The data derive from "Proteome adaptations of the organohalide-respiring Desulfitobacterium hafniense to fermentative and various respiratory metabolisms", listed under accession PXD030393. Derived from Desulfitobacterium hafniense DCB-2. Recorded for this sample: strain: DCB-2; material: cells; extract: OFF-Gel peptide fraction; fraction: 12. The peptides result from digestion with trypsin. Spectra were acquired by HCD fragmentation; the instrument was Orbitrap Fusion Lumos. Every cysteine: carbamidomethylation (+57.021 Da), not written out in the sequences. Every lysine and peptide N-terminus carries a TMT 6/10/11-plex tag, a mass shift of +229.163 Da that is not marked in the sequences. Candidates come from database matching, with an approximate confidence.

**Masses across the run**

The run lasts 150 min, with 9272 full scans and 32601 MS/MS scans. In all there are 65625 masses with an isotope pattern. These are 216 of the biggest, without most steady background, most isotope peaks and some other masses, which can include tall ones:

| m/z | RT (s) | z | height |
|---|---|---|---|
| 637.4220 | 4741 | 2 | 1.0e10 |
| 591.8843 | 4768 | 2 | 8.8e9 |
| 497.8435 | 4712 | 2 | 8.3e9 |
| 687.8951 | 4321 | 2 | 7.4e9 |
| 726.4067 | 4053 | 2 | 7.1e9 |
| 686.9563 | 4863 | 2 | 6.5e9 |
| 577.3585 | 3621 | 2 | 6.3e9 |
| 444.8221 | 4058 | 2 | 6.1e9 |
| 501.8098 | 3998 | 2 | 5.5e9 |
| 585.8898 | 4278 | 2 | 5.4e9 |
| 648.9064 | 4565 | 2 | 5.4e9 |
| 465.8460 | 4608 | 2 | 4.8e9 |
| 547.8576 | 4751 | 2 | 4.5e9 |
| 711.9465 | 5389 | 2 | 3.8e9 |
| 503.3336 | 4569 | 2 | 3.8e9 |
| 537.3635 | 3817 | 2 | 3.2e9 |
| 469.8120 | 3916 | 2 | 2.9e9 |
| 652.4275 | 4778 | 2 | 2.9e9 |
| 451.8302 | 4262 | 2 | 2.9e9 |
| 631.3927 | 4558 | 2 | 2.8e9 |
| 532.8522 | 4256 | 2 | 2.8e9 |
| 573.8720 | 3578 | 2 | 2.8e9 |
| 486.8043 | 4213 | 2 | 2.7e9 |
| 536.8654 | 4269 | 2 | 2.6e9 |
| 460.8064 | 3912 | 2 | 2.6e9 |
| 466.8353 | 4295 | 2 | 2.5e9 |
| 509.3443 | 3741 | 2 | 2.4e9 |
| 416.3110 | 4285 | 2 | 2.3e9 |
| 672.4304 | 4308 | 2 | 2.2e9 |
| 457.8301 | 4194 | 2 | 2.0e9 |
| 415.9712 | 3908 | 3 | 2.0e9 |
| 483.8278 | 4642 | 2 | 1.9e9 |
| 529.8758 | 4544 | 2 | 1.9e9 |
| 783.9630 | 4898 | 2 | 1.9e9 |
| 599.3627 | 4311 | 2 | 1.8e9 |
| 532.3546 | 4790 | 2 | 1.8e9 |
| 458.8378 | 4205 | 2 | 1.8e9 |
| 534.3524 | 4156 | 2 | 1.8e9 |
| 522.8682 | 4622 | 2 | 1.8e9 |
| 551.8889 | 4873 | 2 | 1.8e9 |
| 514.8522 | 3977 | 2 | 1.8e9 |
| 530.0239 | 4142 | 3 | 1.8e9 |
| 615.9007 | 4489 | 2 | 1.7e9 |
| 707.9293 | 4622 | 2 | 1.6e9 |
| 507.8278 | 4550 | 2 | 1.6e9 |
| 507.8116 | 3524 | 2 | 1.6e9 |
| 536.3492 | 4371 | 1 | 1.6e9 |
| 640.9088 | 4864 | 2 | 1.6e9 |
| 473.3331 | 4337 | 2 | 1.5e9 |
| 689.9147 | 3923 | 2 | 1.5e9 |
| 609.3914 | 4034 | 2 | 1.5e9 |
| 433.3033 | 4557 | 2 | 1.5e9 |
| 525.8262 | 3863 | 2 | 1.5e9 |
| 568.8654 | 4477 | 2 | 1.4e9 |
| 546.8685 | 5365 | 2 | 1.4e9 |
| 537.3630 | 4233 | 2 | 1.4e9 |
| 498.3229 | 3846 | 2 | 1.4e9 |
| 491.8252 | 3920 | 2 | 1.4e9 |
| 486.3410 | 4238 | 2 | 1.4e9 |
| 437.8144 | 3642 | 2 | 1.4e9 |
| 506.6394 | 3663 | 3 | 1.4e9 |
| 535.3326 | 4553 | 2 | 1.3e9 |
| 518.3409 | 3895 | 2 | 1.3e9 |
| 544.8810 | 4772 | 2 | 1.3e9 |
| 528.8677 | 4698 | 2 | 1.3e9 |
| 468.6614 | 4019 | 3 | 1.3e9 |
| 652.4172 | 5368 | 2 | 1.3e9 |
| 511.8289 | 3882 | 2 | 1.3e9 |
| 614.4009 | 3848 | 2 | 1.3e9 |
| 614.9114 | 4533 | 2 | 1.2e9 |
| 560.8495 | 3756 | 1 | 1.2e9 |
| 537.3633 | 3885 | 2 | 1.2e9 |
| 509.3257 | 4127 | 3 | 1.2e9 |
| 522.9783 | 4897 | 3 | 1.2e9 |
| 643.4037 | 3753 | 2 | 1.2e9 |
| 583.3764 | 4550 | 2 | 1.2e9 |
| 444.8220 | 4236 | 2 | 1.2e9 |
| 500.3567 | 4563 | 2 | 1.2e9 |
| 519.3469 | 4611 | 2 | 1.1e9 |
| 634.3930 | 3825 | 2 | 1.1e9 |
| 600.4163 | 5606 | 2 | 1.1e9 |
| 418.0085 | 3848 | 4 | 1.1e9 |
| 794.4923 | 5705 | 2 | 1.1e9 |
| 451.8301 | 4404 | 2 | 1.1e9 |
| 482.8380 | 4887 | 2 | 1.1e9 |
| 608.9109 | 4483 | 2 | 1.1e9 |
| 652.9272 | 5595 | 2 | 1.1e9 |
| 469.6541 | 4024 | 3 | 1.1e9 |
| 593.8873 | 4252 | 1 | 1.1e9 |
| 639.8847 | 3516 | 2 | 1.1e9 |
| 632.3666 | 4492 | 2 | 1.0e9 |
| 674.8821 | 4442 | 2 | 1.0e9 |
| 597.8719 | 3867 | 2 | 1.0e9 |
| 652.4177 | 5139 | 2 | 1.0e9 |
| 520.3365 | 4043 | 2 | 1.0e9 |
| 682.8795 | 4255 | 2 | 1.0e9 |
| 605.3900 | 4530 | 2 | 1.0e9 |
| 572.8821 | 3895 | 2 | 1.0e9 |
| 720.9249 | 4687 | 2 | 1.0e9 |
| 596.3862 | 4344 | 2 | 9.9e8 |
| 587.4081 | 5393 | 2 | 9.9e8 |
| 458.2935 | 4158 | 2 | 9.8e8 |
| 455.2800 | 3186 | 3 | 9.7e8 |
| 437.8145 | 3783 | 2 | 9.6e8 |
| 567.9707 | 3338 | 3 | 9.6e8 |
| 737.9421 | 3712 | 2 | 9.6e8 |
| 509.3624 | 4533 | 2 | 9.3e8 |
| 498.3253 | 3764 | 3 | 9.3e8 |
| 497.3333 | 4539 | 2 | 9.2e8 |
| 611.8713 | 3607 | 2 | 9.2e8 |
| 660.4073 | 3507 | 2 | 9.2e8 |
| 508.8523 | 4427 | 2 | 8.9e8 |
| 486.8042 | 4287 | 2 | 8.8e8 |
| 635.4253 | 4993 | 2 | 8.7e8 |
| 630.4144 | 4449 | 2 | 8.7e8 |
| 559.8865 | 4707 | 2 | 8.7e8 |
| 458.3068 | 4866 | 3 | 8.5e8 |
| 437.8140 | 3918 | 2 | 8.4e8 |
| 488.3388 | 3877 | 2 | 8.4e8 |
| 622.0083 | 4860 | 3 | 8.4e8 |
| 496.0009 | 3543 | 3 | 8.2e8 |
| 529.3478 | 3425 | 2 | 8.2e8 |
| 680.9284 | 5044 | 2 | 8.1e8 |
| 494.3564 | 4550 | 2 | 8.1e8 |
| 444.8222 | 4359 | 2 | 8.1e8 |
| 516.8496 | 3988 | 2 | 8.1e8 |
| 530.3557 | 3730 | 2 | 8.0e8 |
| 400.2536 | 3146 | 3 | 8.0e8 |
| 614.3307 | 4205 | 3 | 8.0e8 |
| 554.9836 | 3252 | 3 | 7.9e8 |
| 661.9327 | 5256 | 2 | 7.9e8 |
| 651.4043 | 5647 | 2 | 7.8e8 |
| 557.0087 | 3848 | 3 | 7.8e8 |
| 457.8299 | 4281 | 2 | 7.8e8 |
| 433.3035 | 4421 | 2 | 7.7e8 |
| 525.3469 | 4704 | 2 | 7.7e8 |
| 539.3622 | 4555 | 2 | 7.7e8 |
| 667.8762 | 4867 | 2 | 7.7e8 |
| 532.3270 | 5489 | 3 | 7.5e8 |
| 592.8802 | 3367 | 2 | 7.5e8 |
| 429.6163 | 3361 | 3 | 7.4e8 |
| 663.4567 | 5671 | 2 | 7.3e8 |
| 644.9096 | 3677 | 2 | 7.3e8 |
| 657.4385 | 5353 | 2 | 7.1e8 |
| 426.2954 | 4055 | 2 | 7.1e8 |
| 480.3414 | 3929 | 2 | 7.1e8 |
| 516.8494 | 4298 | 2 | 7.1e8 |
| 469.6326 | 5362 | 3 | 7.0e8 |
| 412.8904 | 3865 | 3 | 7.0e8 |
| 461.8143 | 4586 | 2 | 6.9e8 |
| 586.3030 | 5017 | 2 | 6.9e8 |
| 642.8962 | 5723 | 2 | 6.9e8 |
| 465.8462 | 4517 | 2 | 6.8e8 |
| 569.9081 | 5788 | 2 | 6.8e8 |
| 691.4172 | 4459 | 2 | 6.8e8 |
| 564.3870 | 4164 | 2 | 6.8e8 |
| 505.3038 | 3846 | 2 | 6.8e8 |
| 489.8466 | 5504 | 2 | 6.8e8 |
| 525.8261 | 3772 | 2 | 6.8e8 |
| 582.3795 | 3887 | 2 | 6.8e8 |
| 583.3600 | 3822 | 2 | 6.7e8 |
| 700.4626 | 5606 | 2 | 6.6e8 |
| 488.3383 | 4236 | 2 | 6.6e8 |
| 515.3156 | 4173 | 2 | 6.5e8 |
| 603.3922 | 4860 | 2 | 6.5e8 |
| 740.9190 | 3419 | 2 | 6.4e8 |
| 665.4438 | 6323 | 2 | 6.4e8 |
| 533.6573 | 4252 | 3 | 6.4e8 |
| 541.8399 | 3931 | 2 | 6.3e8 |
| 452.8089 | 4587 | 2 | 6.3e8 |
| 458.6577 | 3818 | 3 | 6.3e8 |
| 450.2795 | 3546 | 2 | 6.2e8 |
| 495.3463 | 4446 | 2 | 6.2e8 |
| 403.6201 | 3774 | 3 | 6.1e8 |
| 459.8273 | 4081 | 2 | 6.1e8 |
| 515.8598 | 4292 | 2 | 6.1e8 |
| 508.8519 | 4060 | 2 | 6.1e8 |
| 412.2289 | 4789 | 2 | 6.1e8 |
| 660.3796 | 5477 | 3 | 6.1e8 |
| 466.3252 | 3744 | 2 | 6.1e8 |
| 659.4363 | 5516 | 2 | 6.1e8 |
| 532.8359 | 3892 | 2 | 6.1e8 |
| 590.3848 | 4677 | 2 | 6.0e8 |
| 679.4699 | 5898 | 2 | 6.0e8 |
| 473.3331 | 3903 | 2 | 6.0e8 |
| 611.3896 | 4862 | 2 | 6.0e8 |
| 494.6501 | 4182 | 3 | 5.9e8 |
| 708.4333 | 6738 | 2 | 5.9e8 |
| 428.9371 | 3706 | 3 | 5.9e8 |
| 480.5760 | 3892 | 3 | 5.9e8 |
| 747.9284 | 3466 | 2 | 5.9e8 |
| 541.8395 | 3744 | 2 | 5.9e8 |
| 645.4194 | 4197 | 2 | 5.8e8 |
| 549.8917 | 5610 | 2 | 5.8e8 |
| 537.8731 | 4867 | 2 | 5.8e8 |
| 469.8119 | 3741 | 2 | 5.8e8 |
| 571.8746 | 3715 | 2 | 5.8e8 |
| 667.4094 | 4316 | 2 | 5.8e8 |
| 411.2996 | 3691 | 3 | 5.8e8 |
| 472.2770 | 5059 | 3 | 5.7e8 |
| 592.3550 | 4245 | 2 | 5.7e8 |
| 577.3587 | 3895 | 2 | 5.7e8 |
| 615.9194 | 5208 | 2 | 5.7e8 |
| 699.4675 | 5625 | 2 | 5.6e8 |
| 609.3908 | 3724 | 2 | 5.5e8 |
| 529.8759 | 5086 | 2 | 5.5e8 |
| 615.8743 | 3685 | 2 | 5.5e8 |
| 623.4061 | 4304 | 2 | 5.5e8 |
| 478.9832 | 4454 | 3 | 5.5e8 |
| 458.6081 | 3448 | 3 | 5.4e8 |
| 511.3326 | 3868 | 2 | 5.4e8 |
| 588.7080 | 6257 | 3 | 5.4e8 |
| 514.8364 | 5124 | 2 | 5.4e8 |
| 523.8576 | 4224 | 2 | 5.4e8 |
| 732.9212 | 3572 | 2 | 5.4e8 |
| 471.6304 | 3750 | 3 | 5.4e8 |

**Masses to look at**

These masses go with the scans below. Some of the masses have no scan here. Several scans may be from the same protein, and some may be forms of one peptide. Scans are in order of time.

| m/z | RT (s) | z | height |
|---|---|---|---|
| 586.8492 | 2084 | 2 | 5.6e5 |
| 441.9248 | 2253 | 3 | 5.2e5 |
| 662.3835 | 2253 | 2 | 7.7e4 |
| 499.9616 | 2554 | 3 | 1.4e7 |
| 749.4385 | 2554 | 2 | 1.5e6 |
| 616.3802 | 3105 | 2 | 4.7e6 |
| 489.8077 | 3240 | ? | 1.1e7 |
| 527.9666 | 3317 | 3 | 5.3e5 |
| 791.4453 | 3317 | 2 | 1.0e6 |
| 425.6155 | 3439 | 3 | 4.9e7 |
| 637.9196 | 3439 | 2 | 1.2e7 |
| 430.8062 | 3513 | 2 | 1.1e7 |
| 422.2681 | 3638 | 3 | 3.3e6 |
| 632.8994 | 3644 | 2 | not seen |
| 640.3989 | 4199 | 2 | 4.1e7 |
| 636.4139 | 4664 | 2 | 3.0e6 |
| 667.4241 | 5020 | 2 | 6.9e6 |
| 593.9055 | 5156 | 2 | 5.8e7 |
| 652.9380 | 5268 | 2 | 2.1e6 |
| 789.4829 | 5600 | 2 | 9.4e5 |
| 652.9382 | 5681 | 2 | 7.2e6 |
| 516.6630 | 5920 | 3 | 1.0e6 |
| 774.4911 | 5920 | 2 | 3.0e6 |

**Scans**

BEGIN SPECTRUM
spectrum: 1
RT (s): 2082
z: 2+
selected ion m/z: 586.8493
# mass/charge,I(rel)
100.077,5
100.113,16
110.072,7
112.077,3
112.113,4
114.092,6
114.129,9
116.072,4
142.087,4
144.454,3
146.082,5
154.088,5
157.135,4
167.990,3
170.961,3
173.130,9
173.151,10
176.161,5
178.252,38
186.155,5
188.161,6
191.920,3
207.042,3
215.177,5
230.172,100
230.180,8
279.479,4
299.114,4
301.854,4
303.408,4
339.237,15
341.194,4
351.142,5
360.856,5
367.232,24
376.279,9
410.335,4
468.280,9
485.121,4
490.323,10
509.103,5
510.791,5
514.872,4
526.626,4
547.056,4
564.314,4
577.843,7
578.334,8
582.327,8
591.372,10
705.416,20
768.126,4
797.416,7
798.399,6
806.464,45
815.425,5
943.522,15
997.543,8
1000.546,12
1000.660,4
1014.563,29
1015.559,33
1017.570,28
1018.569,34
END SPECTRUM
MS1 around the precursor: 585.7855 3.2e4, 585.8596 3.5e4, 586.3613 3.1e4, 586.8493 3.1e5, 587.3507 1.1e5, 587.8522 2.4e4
Proposed peptides: unassigned

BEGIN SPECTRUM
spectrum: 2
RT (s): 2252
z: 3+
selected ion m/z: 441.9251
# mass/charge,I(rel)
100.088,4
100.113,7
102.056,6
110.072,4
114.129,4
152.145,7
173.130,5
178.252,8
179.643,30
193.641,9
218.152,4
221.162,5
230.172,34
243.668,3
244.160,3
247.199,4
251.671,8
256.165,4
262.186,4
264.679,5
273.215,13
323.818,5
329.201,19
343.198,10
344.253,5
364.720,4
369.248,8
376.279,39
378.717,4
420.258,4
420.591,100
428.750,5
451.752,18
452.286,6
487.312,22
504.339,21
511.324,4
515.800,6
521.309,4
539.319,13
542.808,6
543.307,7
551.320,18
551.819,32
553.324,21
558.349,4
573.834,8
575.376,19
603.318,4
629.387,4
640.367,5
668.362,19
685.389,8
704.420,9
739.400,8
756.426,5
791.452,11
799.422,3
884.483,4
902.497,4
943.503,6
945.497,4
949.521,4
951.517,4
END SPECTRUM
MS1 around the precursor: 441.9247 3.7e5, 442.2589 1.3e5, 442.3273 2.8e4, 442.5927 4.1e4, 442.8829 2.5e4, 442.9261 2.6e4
Proposed peptides:
1) RM(+15.99)SEAQK, fairly confident, 95%
Protein: DivIVA family protein (Dhaf_4043, B8FT37)
Fragment assignments: E immonium (102.056), b_1^2 (193.641), cleaved tag (230.172), y_2-17^2 (244.160), y_1 (376.279), p-64^3 (420.591), y_2-17 (487.312), y_2 (504.339), y_3-17 (558.349), y_3 (575.376), b_3-17 (603.318), b_4-64 (685.389), y_4 (704.420), b_5-64 (756.426), y_5 (791.452), b_6-64 (884.483)

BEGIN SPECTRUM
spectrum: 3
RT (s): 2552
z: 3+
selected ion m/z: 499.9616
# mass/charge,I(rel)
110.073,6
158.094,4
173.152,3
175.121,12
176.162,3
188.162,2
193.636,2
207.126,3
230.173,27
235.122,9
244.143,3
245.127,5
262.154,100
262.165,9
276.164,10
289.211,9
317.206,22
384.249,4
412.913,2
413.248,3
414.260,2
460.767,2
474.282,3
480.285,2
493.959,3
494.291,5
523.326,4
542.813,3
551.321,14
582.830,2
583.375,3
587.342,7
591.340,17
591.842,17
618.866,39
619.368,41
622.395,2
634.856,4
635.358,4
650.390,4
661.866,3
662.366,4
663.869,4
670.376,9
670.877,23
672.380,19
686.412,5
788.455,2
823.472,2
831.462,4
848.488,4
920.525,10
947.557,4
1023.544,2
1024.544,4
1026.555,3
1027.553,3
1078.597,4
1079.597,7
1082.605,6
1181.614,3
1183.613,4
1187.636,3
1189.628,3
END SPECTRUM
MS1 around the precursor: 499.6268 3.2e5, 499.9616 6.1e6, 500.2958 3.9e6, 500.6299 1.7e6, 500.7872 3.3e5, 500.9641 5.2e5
Proposed peptides:
1) SPHVNKDSR, confident, 99%
Protein: Small ribosomal subunit protein uS10 (rpsJ, B8G1W5)
Fragment assignments: H immonium (110.073), y_1-17 (158.094), y_1 (175.121), internal-PH-28 (207.126), cleaved tag (230.173), internal-PH (235.122), y_2-18 (244.143), y_2-17 (245.127), y_2 (262.154), b_3^2 (276.164), a_1 (289.211), b_1 (317.206), b_2 (414.260), y_6^2 (474.282), p-18^3 (493.959), p-17^3 (494.291), a_3 (523.326), y_7^2 (542.813), b_3 (551.321), y_8-17^2 (582.830), internal-NKD (587.342), y_8^2 (591.340), y_8^2 isotope (591.842), b_7^2 (618.866), b_7^2 isotope (619.368), a_4 (622.395), b_4 (650.390), internal-VNKD (686.412), y_5-17 (831.462), y_5 (848.488), internal-PHVNKD (920.525), y_6 (947.557)

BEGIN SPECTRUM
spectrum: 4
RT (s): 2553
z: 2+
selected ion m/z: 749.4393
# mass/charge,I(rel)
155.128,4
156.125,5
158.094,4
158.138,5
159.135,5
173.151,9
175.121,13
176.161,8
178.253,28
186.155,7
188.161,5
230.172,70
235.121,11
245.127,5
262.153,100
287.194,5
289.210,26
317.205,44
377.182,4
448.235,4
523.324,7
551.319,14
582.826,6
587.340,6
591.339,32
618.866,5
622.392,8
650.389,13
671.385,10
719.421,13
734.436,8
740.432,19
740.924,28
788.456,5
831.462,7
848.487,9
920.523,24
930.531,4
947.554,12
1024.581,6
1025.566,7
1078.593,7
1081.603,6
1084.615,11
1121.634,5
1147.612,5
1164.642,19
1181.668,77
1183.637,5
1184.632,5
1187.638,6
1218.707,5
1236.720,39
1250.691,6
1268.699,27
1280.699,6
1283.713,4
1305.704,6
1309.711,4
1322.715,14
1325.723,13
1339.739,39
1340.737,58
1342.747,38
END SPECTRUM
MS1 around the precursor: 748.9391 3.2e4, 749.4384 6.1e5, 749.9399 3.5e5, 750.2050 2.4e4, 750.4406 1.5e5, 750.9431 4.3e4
Same neutral mass as scan 3, in a different charge state and at about the same time. The peaks in common include scan 3's b_3, b_4, b_7^2, y_1, y_2, y_5, y_6 and y_8^2.
Proposed peptides:
1) SPHVNKDSR, confident, 99%
Protein: Small ribosomal subunit protein uS10 (rpsJ, B8G1W5)
Fragment assignments: y_1-17 (158.094), y_1 (175.121), cleaved tag (230.172), internal-PH (235.121), y_2-17 (245.127), y_2 (262.153), a_1 (289.210), b_1 (317.205), y_3 (377.182), internal-PHVN (448.235), a_3 (523.324), b_3 (551.319), y_8-17^2 (582.826), internal-NKD (587.340), y_8^2 (591.339), b_7^2 (618.866), a_4 (622.392), b_4 (650.389), y_4 (734.436), p-18^2 (740.432), p-17^2 (740.924), y_5-17 (831.462), y_5 (848.487), internal-PHVNKD (920.523), y_6-17 (930.531), y_6 (947.554), y_7 (1084.615), y_8-17 (1164.642), y_8 (1181.668), b_7-18 (1218.707), b_7 (1236.720)

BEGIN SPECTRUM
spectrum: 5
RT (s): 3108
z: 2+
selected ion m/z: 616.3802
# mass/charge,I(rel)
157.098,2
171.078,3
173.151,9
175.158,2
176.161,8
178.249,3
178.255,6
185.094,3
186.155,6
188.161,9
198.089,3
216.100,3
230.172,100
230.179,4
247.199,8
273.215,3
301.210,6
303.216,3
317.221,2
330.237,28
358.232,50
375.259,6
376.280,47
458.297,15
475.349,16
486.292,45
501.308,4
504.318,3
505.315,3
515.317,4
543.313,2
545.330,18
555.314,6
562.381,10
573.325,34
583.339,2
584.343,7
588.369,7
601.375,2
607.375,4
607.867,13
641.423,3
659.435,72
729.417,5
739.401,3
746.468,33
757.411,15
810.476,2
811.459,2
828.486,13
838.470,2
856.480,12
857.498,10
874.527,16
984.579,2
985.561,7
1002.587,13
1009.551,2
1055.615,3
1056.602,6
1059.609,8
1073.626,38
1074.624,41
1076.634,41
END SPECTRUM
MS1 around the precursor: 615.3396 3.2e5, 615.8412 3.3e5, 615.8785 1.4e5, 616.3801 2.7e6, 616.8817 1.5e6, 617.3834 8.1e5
Proposed peptides:
1) QQSPSVK, confident, 99%
Protein: Cobalamin B12-binding domain protein (Dhaf_4321, B8FUQ6)
Fragment assignments: internal-SP-28 (157.098), internal-SP (185.094), internal-QS-18 (198.089), internal-QS (216.100), cleaved tag (230.172), a_1 (330.237), b_1 (358.232), y_1 (376.280), a_2 (458.297), y_2 (475.349), b_2 (486.292), a_3 (545.330), b_3-18 (555.314), y_3 (562.381), b_3 (573.325), p-18^2 (607.375), p-17^2 (607.867), y_4-18 (641.423), y_4 (659.435), a_5 (729.417), b_5-18 (739.401), y_5 (746.468), b_5 (757.411), a_6 (828.486), b_6-18 (838.470), b_6 (856.480), y_6-17 (857.498), y_6 (874.527)

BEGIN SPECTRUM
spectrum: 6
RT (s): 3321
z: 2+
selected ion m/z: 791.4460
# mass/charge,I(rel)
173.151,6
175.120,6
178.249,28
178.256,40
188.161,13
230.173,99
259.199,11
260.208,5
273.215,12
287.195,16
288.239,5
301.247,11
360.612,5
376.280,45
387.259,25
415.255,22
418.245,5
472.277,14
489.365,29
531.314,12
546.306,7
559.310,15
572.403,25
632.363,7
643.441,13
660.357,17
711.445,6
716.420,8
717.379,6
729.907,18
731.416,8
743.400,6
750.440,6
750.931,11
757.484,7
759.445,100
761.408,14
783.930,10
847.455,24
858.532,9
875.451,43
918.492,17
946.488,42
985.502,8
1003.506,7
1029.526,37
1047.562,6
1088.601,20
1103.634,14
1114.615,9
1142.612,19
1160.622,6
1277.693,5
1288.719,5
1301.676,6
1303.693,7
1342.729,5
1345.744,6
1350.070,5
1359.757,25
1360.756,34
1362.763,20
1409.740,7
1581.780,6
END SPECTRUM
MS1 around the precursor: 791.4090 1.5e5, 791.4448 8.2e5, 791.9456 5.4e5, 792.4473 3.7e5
Proposed peptides:
1) GQGSTTNAM(+15.99)IK, confident, 99%
Protein: Phage portal protein (Dhaf_4813, B8FZ56)
Fragment assignments: cleaved tag (230.173), a_1 (259.199), b_1 (287.195), y_1 (376.280), a_2 (387.259), b_2 (415.255), b_3 (472.277), y_2 (489.365), a_4 (531.314), b_4 (559.310), y_3-64 (572.403), a_5 (632.363), y_4-64 (643.441), b_5 (660.357), b_6-18 (743.400), y_5-64 (757.484), p-64^2 (759.445), b_6 (761.408), a_7 (847.455), y_6-64 (858.532), b_7 (875.451), a_8 (918.492), b_8 (946.488), b_9-64 (1029.526), y_9-64 (1103.634), b_10-64 (1142.612), y_10-18 (1277.693)

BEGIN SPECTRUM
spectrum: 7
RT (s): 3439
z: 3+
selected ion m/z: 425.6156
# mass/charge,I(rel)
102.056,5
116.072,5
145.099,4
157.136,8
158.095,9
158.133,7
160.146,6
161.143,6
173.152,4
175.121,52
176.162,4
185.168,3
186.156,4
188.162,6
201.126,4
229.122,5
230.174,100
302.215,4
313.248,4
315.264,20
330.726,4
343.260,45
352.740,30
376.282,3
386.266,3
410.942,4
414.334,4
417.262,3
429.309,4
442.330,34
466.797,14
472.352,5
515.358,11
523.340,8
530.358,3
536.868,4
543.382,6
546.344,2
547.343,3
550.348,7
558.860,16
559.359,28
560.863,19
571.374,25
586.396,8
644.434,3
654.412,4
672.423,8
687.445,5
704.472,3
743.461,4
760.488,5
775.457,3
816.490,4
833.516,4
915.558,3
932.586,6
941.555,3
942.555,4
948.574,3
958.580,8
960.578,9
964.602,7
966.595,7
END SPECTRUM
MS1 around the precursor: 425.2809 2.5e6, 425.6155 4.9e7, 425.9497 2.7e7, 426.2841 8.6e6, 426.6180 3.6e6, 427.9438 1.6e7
Proposed peptides:
1) IVETAKR, confident, 99%
Protein: Small ribosomal subunit protein uS10 (rpsJ, B8G1W5)
Fragment assignments: E immonium (102.056), y_1-17 (158.095), y_1 (175.121), internal-VE-28 (201.126), internal-VE (229.122), cleaved tag (230.174), y_3^2 (302.215), a_1 (315.264), b_1 (343.260), y_4^2 (352.740), a_2 (414.334), y_5^2 (417.262), internal-AK (429.309), b_2 (442.330), y_6^2 (466.797), y_2-17 (515.358), internal-TAK (530.358), a_3 (543.382), b_3 (571.374), y_3-17 (586.396), b_4-18 (654.412), b_4 (672.423), y_4-17 (687.445), y_4 (704.472), b_5 (743.461), y_5-17 (816.490), y_5 (833.516), y_6-17 (915.558), y_6 (932.586)

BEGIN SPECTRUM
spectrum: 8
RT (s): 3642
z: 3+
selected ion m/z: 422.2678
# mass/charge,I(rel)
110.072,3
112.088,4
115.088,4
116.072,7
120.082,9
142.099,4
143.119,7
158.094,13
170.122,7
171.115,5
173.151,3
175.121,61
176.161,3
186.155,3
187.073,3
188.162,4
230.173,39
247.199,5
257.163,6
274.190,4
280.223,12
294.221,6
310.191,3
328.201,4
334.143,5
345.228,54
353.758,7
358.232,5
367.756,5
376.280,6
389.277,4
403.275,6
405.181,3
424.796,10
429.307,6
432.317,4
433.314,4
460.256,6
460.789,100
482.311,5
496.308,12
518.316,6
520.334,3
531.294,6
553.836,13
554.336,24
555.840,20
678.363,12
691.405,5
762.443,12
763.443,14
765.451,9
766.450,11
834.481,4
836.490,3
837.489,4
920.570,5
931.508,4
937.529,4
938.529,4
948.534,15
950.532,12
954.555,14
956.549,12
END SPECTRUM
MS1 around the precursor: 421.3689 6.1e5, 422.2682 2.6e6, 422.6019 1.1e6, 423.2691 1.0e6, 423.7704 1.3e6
Proposed peptides:
1) KFADAVR, confident, 99%
Protein: Cobalamin B12-binding domain protein (Dhaf_4321, B8FUQ6)
Fragment assignments: R-17 immonium (112.088), F immonium (120.082), internal-AV-28 (143.119), y_1-17 (158.094), internal-AV (171.115), y_1 (175.121), internal-AD (187.073), cleaved tag (230.173), y_2-17 (257.163), y_2 (274.190), b_1^2 (294.221), y_3-17 (328.201), internal-FAD (334.143), y_3 (345.228), b_2^2 (367.756), b_3^2 (403.275), internal-FADA (405.181), y_4 (460.256), b_4^2 (460.789), b_5^2 (496.308), y_5 (531.294), y_6 (678.363), b_4 (920.570)

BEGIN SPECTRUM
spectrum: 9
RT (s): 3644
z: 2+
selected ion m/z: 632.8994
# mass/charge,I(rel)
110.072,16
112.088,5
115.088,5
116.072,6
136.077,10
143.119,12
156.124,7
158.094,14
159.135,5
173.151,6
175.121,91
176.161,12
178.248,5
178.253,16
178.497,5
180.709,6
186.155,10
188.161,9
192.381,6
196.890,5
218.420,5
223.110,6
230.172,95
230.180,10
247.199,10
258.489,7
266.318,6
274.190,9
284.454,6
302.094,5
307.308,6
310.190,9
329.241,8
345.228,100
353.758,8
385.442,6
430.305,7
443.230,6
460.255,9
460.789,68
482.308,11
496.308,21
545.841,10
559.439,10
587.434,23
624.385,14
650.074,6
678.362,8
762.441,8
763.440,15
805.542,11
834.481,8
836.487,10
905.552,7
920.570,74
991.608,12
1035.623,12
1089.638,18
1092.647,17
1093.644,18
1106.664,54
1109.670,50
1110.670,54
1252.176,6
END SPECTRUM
Same neutral mass as scan 8, at another charge and at about the same time. The peaks in common include scan 8's b_4, b_4^2, b_5^2, y_1, y_2, y_3, y_4 and y_6.
Proposed peptides:
1) KFADAVR, fairly confident, 95%
Protein: Cobalamin B12-binding domain protein (Dhaf_4321, B8FUQ6)
Fragment assignments: R-17 immonium (112.088), y_1-17 (158.094), y_1 (175.121), cleaved tag (230.172), y_2 (274.190), y_3 (345.228), y_4-17 (443.230), y_4 (460.255), b_4^2 (460.789), b_5^2 (496.308), b_6^2 (545.841), a_1 (559.439), b_1 (587.434), p-17^2 (624.385), y_6 (678.362), b_3 (805.542), b_4 (920.570), b_5 (991.608)

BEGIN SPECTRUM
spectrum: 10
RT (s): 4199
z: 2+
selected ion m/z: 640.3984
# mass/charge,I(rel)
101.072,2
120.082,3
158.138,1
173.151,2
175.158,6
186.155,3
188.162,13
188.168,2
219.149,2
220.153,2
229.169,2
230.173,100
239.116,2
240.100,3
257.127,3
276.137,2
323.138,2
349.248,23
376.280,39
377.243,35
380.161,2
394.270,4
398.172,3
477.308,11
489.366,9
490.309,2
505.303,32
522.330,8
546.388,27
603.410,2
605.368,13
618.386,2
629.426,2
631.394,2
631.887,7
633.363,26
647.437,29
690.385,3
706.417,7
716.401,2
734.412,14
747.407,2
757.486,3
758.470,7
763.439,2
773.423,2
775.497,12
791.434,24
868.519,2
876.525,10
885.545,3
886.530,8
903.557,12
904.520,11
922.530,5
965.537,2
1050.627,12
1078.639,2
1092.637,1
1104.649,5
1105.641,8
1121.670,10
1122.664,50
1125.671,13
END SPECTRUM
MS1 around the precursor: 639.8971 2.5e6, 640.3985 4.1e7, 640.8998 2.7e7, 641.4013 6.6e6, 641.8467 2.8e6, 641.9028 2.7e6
Proposed peptides:
1) FQQTGIK, confident, 99%
Protein: Probable membrane transporter protein (Dhaf_3156, B8G1C6)
Fragment assignments: Q immonium (101.072), F immonium (120.082), cleaved tag (230.173), internal-QQ (257.127), a_1 (349.248), y_1 (376.280), b_1 (377.243), a_2 (477.308), y_2 (489.366), b_2 (505.303), y_3 (546.388), a_3 (605.368), y_4-18 (629.426), p-18^2 (631.394), p-17^2 (631.887), b_3 (633.363), y_4 (647.437), a_4 (706.417), b_4-18 (716.401), b_4 (734.412), y_5-18 (757.486), y_5-17 (758.470), a_5 (763.439), b_5-18 (773.423), y_5 (775.497), b_5 (791.434), a_6 (876.525), y_6-18 (885.545), y_6-17 (886.530), y_6 (903.557), b_6 (904.520)

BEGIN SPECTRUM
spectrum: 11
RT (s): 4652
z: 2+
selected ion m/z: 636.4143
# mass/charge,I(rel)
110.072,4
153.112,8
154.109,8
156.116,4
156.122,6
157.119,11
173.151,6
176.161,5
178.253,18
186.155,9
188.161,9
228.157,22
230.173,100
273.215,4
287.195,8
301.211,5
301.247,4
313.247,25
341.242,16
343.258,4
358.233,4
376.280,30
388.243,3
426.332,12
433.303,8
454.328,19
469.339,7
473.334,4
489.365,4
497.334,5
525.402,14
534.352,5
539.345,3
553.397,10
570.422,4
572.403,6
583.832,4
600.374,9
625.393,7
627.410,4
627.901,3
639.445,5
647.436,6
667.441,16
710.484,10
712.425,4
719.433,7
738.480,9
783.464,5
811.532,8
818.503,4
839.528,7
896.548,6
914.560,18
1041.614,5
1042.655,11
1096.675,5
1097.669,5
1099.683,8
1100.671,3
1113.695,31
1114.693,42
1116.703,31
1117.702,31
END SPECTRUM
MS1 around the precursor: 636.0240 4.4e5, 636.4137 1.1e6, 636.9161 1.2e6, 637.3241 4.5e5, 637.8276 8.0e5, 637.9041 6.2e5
Proposed peptides:
1) GPLQSALK, fairly confident, 90%
Protein: P-type Ca(2+) transporter (Dhaf_3915, B8FSE2)
Fragment assignments: cleaved tag (230.173), b_1 (287.195), y_1 (376.280), a_3 (469.339), y_2 (489.365), b_3 (497.334), b_4 (625.393), p-18^2 (627.410), p-17^2 (627.901), y_4 (647.436), b_5 (712.425), b_6 (783.464), b_7 (896.548)

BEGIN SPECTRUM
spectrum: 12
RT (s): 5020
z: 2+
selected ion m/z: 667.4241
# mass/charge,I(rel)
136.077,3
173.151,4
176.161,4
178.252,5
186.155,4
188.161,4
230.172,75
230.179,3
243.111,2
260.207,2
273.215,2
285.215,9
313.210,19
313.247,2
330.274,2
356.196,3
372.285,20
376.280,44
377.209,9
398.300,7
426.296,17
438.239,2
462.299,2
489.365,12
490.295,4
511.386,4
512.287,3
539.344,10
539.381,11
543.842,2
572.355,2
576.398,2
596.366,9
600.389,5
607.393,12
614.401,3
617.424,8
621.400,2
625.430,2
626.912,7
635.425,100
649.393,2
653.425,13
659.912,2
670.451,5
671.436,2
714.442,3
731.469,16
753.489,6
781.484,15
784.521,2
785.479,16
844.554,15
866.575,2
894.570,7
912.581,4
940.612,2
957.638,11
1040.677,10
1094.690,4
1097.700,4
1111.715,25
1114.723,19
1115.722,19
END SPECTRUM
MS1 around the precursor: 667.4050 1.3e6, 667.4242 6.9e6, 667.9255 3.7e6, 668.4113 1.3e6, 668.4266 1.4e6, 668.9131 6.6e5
Proposed peptides:
1) M(+15.99)ILNQLK, confident, 99%
Protein: Cobalamin B12-binding domain protein (Dhaf_4321, B8FUQ6)
Fragment assignments: cleaved tag (230.172), internal-LNQ (356.196), y_1 (376.280), b_1 (377.209), b_2-64 (426.296), a_2 (462.299), y_2 (489.365), b_2 (490.295), b_3-64 (539.381), y_3 (617.424), p-64^2 (635.425), b_4-64 (653.425), y_4-17 (714.442), y_4 (731.469), b_5-64 (781.484), y_5 (844.554), b_6-64 (894.570), y_6-17 (940.612), y_6 (957.638)

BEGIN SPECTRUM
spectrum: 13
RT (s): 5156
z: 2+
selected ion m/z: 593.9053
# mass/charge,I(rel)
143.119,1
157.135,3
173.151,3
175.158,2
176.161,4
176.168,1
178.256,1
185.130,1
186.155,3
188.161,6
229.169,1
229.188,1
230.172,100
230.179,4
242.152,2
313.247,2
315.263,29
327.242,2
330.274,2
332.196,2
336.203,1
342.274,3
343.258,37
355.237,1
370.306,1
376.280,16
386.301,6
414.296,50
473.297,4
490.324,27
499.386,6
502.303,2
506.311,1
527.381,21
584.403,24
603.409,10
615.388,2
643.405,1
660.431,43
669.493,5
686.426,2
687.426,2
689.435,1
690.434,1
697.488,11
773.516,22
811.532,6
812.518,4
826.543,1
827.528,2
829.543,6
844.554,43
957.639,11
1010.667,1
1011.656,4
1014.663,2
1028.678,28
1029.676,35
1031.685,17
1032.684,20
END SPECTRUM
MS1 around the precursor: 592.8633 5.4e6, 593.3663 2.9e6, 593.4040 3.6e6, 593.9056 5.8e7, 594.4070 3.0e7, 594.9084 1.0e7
Proposed peptides:
1) IAIGINK, confident, 99%
Protein: Flavin reductase domain protein FMN-binding (Dhaf_2394, B8FTI9)
Fragment assignments: internal-AI-28 (157.135), internal-AI (185.130), cleaved tag (230.172), internal-AIG (242.152), a_1 (315.263), b_1 (343.258), internal-AIGI (355.237), y_1 (376.280), a_2 (386.301), b_2 (414.296), y_2-17 (473.297), y_2 (490.324), a_3 (499.386), b_3 (527.381), b_4 (584.403), y_3 (603.409), y_4-17 (643.405), y_4 (660.431), a_5 (669.493), b_5 (697.488), y_5 (773.516), b_6 (811.532), y_6-17 (827.528), y_6 (844.554)

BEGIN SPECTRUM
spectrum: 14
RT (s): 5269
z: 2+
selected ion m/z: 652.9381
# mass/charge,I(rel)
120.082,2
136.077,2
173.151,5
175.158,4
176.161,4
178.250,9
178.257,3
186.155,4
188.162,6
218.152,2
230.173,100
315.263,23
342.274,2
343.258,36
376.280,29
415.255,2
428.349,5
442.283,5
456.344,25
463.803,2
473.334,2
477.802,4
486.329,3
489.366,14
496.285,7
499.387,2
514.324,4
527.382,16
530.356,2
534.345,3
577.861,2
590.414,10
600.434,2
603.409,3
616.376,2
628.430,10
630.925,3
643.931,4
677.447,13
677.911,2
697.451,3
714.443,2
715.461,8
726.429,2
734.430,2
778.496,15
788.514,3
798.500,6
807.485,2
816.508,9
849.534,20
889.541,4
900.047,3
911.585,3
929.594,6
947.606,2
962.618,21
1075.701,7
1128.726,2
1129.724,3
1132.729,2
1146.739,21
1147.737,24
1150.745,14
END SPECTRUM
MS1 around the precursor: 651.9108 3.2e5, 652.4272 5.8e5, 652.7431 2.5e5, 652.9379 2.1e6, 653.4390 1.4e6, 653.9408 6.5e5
Proposed peptides:
1) ATLLSTLK, fairly confident, 90%
Protein: Radical SAM domain protein (Dhaf_2654, B8FW68)
Fragment assignments: cleaved tag (230.173), y_1 (376.280), y_2 (489.366), y_3 (590.414), a_4 (600.434), b_4 (628.430), p-18^2 (643.931), y_4 (677.447), b_5-18 (697.451), b_5 (715.461), a_6 (788.514), b_6-18 (798.500), b_6 (816.508), b_7-18 (911.585), b_7 (929.594)

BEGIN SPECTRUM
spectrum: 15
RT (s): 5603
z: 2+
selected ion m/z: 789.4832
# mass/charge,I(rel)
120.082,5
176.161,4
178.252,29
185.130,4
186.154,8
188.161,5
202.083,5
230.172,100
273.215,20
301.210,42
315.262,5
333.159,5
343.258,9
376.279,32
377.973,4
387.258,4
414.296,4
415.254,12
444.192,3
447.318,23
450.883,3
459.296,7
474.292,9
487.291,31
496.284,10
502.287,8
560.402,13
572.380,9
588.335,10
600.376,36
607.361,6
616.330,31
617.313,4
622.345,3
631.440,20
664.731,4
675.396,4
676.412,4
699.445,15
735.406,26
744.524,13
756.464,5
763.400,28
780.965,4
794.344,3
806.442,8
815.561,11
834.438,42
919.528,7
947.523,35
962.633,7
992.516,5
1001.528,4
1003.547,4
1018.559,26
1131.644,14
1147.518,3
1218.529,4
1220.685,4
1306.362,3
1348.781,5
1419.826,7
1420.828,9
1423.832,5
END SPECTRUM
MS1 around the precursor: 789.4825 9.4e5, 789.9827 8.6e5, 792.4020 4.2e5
Proposed peptides:
1) ANSNFALALAK, confident, 99%
Protein: GntR domain protein (Dhaf_1578, B8FPA3)
Fragment assignments: F immonium (120.082), internal-AL (185.130), internal-NS (202.083), cleaved tag (230.172), a_1 (273.215), b_1 (301.210), internal-NFA (333.159), y_1 (376.279), a_2 (387.258), b_2 (415.254), y_2 (447.318), a_3 (474.292), b_3 (502.287), y_3 (560.402), a_4 (588.335), b_4 (616.330), y_4 (631.440), a_5 (735.406), y_5 (744.524), b_5 (763.400), p-17^2 (780.965), a_6 (806.442), y_6 (815.561), b_6 (834.438), a_7 (919.528), b_7 (947.523), y_7 (962.633), b_8-17 (1001.528), b_8 (1018.559), b_9 (1131.644)

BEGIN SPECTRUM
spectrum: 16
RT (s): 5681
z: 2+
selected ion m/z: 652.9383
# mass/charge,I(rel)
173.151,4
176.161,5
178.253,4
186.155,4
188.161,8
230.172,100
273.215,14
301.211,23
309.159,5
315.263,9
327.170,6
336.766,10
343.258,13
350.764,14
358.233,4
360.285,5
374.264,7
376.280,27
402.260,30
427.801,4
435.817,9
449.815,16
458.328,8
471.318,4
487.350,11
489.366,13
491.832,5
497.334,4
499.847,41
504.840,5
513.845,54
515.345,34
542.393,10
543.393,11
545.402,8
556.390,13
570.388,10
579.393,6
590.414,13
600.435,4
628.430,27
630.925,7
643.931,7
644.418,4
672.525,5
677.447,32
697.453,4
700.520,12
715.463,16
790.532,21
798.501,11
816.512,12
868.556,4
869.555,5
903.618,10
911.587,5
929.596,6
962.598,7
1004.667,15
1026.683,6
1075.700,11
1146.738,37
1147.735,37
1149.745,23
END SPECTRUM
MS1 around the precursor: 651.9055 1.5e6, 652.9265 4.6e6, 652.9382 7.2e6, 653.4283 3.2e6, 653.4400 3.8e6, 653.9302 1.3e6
The same precursor as scan 14, but 7 min later. The peaks in common include that scan's b_4, b_5, b_6, b_7, y_1, y_2, y_3 and y_4.
Proposed peptides:
1) ATLLSTLK, confident, 99%
Protein: Radical SAM domain protein (Dhaf_2654, B8FW68)
Fragment assignments: cleaved tag (230.172), a_1 (273.215), b_1 (301.211), a_2 (374.264), y_1 (376.280), b_2 (402.260), a_3 (487.350), y_2 (489.366), b_3-18 (497.334), b_3 (515.345), y_3 (590.414), a_4 (600.435), b_4 (628.430), p-18^2 (643.931), y_4 (677.447), b_5-18 (697.453), b_5 (715.463), y_5 (790.532), b_6-18 (798.501), b_6 (816.512), y_6 (903.618), b_7-18 (911.587), b_7 (929.596), y_7 (1004.667)

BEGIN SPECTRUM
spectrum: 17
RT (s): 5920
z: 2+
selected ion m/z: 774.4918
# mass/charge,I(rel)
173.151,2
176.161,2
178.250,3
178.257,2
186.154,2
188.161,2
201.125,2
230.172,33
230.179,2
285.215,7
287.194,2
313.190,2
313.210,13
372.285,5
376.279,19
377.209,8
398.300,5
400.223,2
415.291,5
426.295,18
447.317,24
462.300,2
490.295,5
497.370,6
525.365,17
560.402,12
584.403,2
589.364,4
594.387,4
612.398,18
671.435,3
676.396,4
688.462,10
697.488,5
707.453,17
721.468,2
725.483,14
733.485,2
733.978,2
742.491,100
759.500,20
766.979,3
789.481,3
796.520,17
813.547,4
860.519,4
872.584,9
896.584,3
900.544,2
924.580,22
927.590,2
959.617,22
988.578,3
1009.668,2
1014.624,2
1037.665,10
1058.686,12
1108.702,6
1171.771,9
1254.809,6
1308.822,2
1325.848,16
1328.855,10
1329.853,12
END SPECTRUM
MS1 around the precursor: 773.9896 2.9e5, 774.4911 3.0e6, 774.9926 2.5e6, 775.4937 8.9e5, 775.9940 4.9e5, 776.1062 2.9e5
Proposed peptides:
1) M(+15.99)LVSLAQIAK, confident, 99%
Protein: Transcriptional regulator, AbrB family (Dhaf_0598, B8FV18)
Fragment assignments: cleaved tag (230.172), internal-LAQ (313.190), y_1 (376.279), b_1 (377.209), internal-SLAQ (400.223), b_2-64 (426.295), y_2 (447.317), a_2 (462.300), b_2 (490.295), b_3-64 (525.365), y_3 (560.402), b_3 (589.364), b_4-64 (612.398), y_4-17 (671.435), b_4 (676.396), y_4 (688.462), b_5-64 (725.483), p-64^2 (742.491), y_5 (759.500), b_5 (789.481), b_6-64 (796.520), b_6 (860.519), y_6 (872.584), b_7-64 (924.580), y_7 (959.617), b_7 (988.578), b_8-64 (1037.665), y_8 (1058.686), b_9-64 (1108.702), y_9 (1171.771)

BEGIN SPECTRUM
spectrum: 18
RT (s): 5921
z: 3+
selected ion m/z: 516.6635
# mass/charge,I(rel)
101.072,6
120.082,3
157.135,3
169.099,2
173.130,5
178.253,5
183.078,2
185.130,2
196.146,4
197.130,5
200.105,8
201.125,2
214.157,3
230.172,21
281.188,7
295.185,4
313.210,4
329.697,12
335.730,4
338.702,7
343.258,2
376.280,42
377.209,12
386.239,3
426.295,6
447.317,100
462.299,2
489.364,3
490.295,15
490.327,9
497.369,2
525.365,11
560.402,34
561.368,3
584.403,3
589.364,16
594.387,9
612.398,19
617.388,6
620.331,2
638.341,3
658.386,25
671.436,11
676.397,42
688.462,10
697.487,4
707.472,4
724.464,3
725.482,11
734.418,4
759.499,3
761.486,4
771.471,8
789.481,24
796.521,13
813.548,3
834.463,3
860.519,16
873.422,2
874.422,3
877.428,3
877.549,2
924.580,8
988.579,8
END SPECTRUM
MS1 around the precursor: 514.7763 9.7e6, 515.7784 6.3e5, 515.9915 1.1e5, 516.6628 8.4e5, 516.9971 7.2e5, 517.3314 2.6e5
Same neutral mass as scan 17, in a different charge state and at about the same time. Shared peaks include that scan's b_5, b_6, b_7, y_1, y_2, y_3, y_4 and y_5.
Proposed peptides:
1) M(+15.99)LVSLAQIAK, confident, 99%
Protein: Transcriptional regulator, AbrB family (Dhaf_0598, B8FV18)
Fragment assignments: Q immonium (101.072), internal-LA-28 (157.135), internal-SL-28 (173.130), internal-LA (185.130), internal-AQ (200.105), internal-SL (201.125), cleaved tag (230.172), y_1 (376.280), b_1 (377.209), b_2-64 (426.295), y_2 (447.317), a_2 (462.299), b_2 (490.295), b_3-64 (525.365), y_3 (560.402), a_3 (561.368), b_3 (589.364), b_4-64 (612.398), b_4-18 (658.386), y_4-17 (671.436), b_4 (676.397), y_4 (688.462), b_5-64 (725.482), y_5 (759.499), a_5 (761.486), b_5-18 (771.471), b_5 (789.481), b_6-64 (796.521), b_6 (860.519), b_7-64 (924.580), b_7 (988.579)

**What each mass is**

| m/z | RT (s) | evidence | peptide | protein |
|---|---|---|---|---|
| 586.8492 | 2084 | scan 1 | unknown | - |
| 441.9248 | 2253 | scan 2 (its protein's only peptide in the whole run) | RM(+15.99)SEAQK | DivIVA family protein (B8FT37) (rests on one peptide) |
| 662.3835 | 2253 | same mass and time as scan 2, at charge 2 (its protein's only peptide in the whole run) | RM(+15.99)SEAQK | DivIVA family protein (B8FT37) (rests on one peptide) |
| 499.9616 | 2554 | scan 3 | SPHVNKDSR | rpsJ |
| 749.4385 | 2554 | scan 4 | SPHVNKDSR | rpsJ |
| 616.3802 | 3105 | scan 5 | QQSPSVK | Cobalamin B12-binding domain protein (B8FUQ6) |
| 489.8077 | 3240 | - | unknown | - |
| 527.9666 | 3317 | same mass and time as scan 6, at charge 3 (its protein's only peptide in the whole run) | GQGSTTNAM(+15.99)IK | Phage portal protein (B8FZ56) (rests on one peptide) |
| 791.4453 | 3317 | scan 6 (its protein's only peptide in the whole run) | GQGSTTNAM(+15.99)IK | Phage portal protein (B8FZ56) (rests on one peptide) |
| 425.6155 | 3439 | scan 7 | IVETAKR | rpsJ |
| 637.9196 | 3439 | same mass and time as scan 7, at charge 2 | IVETAKR | rpsJ |
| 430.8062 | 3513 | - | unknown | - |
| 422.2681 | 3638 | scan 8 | KFADAVR | Cobalamin B12-binding domain protein (B8FUQ6) |
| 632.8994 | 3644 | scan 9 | KFADAVR | Cobalamin B12-binding domain protein (B8FUQ6) |
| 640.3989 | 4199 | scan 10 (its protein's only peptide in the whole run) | FQQTGIK | Probable membrane transporter protein (B8G1C6) (rests on one peptide) |
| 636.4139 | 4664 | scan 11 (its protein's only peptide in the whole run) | GPLQSALK | P-type Ca(2+) transporter (B8FSE2) (rests on one peptide) |
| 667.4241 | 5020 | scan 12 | M(+15.99)ILNQLK | Cobalamin B12-binding domain protein (B8FUQ6) |
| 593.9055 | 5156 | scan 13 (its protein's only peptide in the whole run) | IAIGINK | Flavin reductase domain protein FMN-binding (B8FTI9) (rests on one peptide) |
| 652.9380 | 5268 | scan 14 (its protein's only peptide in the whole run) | ATLLSTLK | Radical SAM domain protein (B8FW68) (rests on one peptide) |
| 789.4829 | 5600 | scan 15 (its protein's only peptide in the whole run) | ANSNFALALAK | GntR domain protein (B8FPA3) (rests on one peptide) |
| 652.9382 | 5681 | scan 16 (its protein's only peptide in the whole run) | ATLLSTLK | Radical SAM domain protein (B8FW68) (rests on one peptide) |
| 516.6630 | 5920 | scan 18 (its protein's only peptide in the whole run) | M(+15.99)LVSLAQIAK | Transcriptional regulator, AbrB family (B8FV18) (rests on one peptide) |
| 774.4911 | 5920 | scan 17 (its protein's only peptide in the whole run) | M(+15.99)LVSLAQIAK | Transcriptional regulator, AbrB family (B8FV18) (rests on one peptide) |

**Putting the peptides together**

- Scans 3, 4 and 7: 2 peptides of Small ribosomal subunit protein uS10 (rpsJ, B8G1W5). These scans cover residues 25-31 and 54-62 of its 102 residues.
- Scans 5, 8, 9 and 12: 3 peptides of Cobalamin B12-binding domain protein (Dhaf_4321, B8FUQ6). These scans cover residues 1-7, 129-135 and 164-170 of its 214 residues.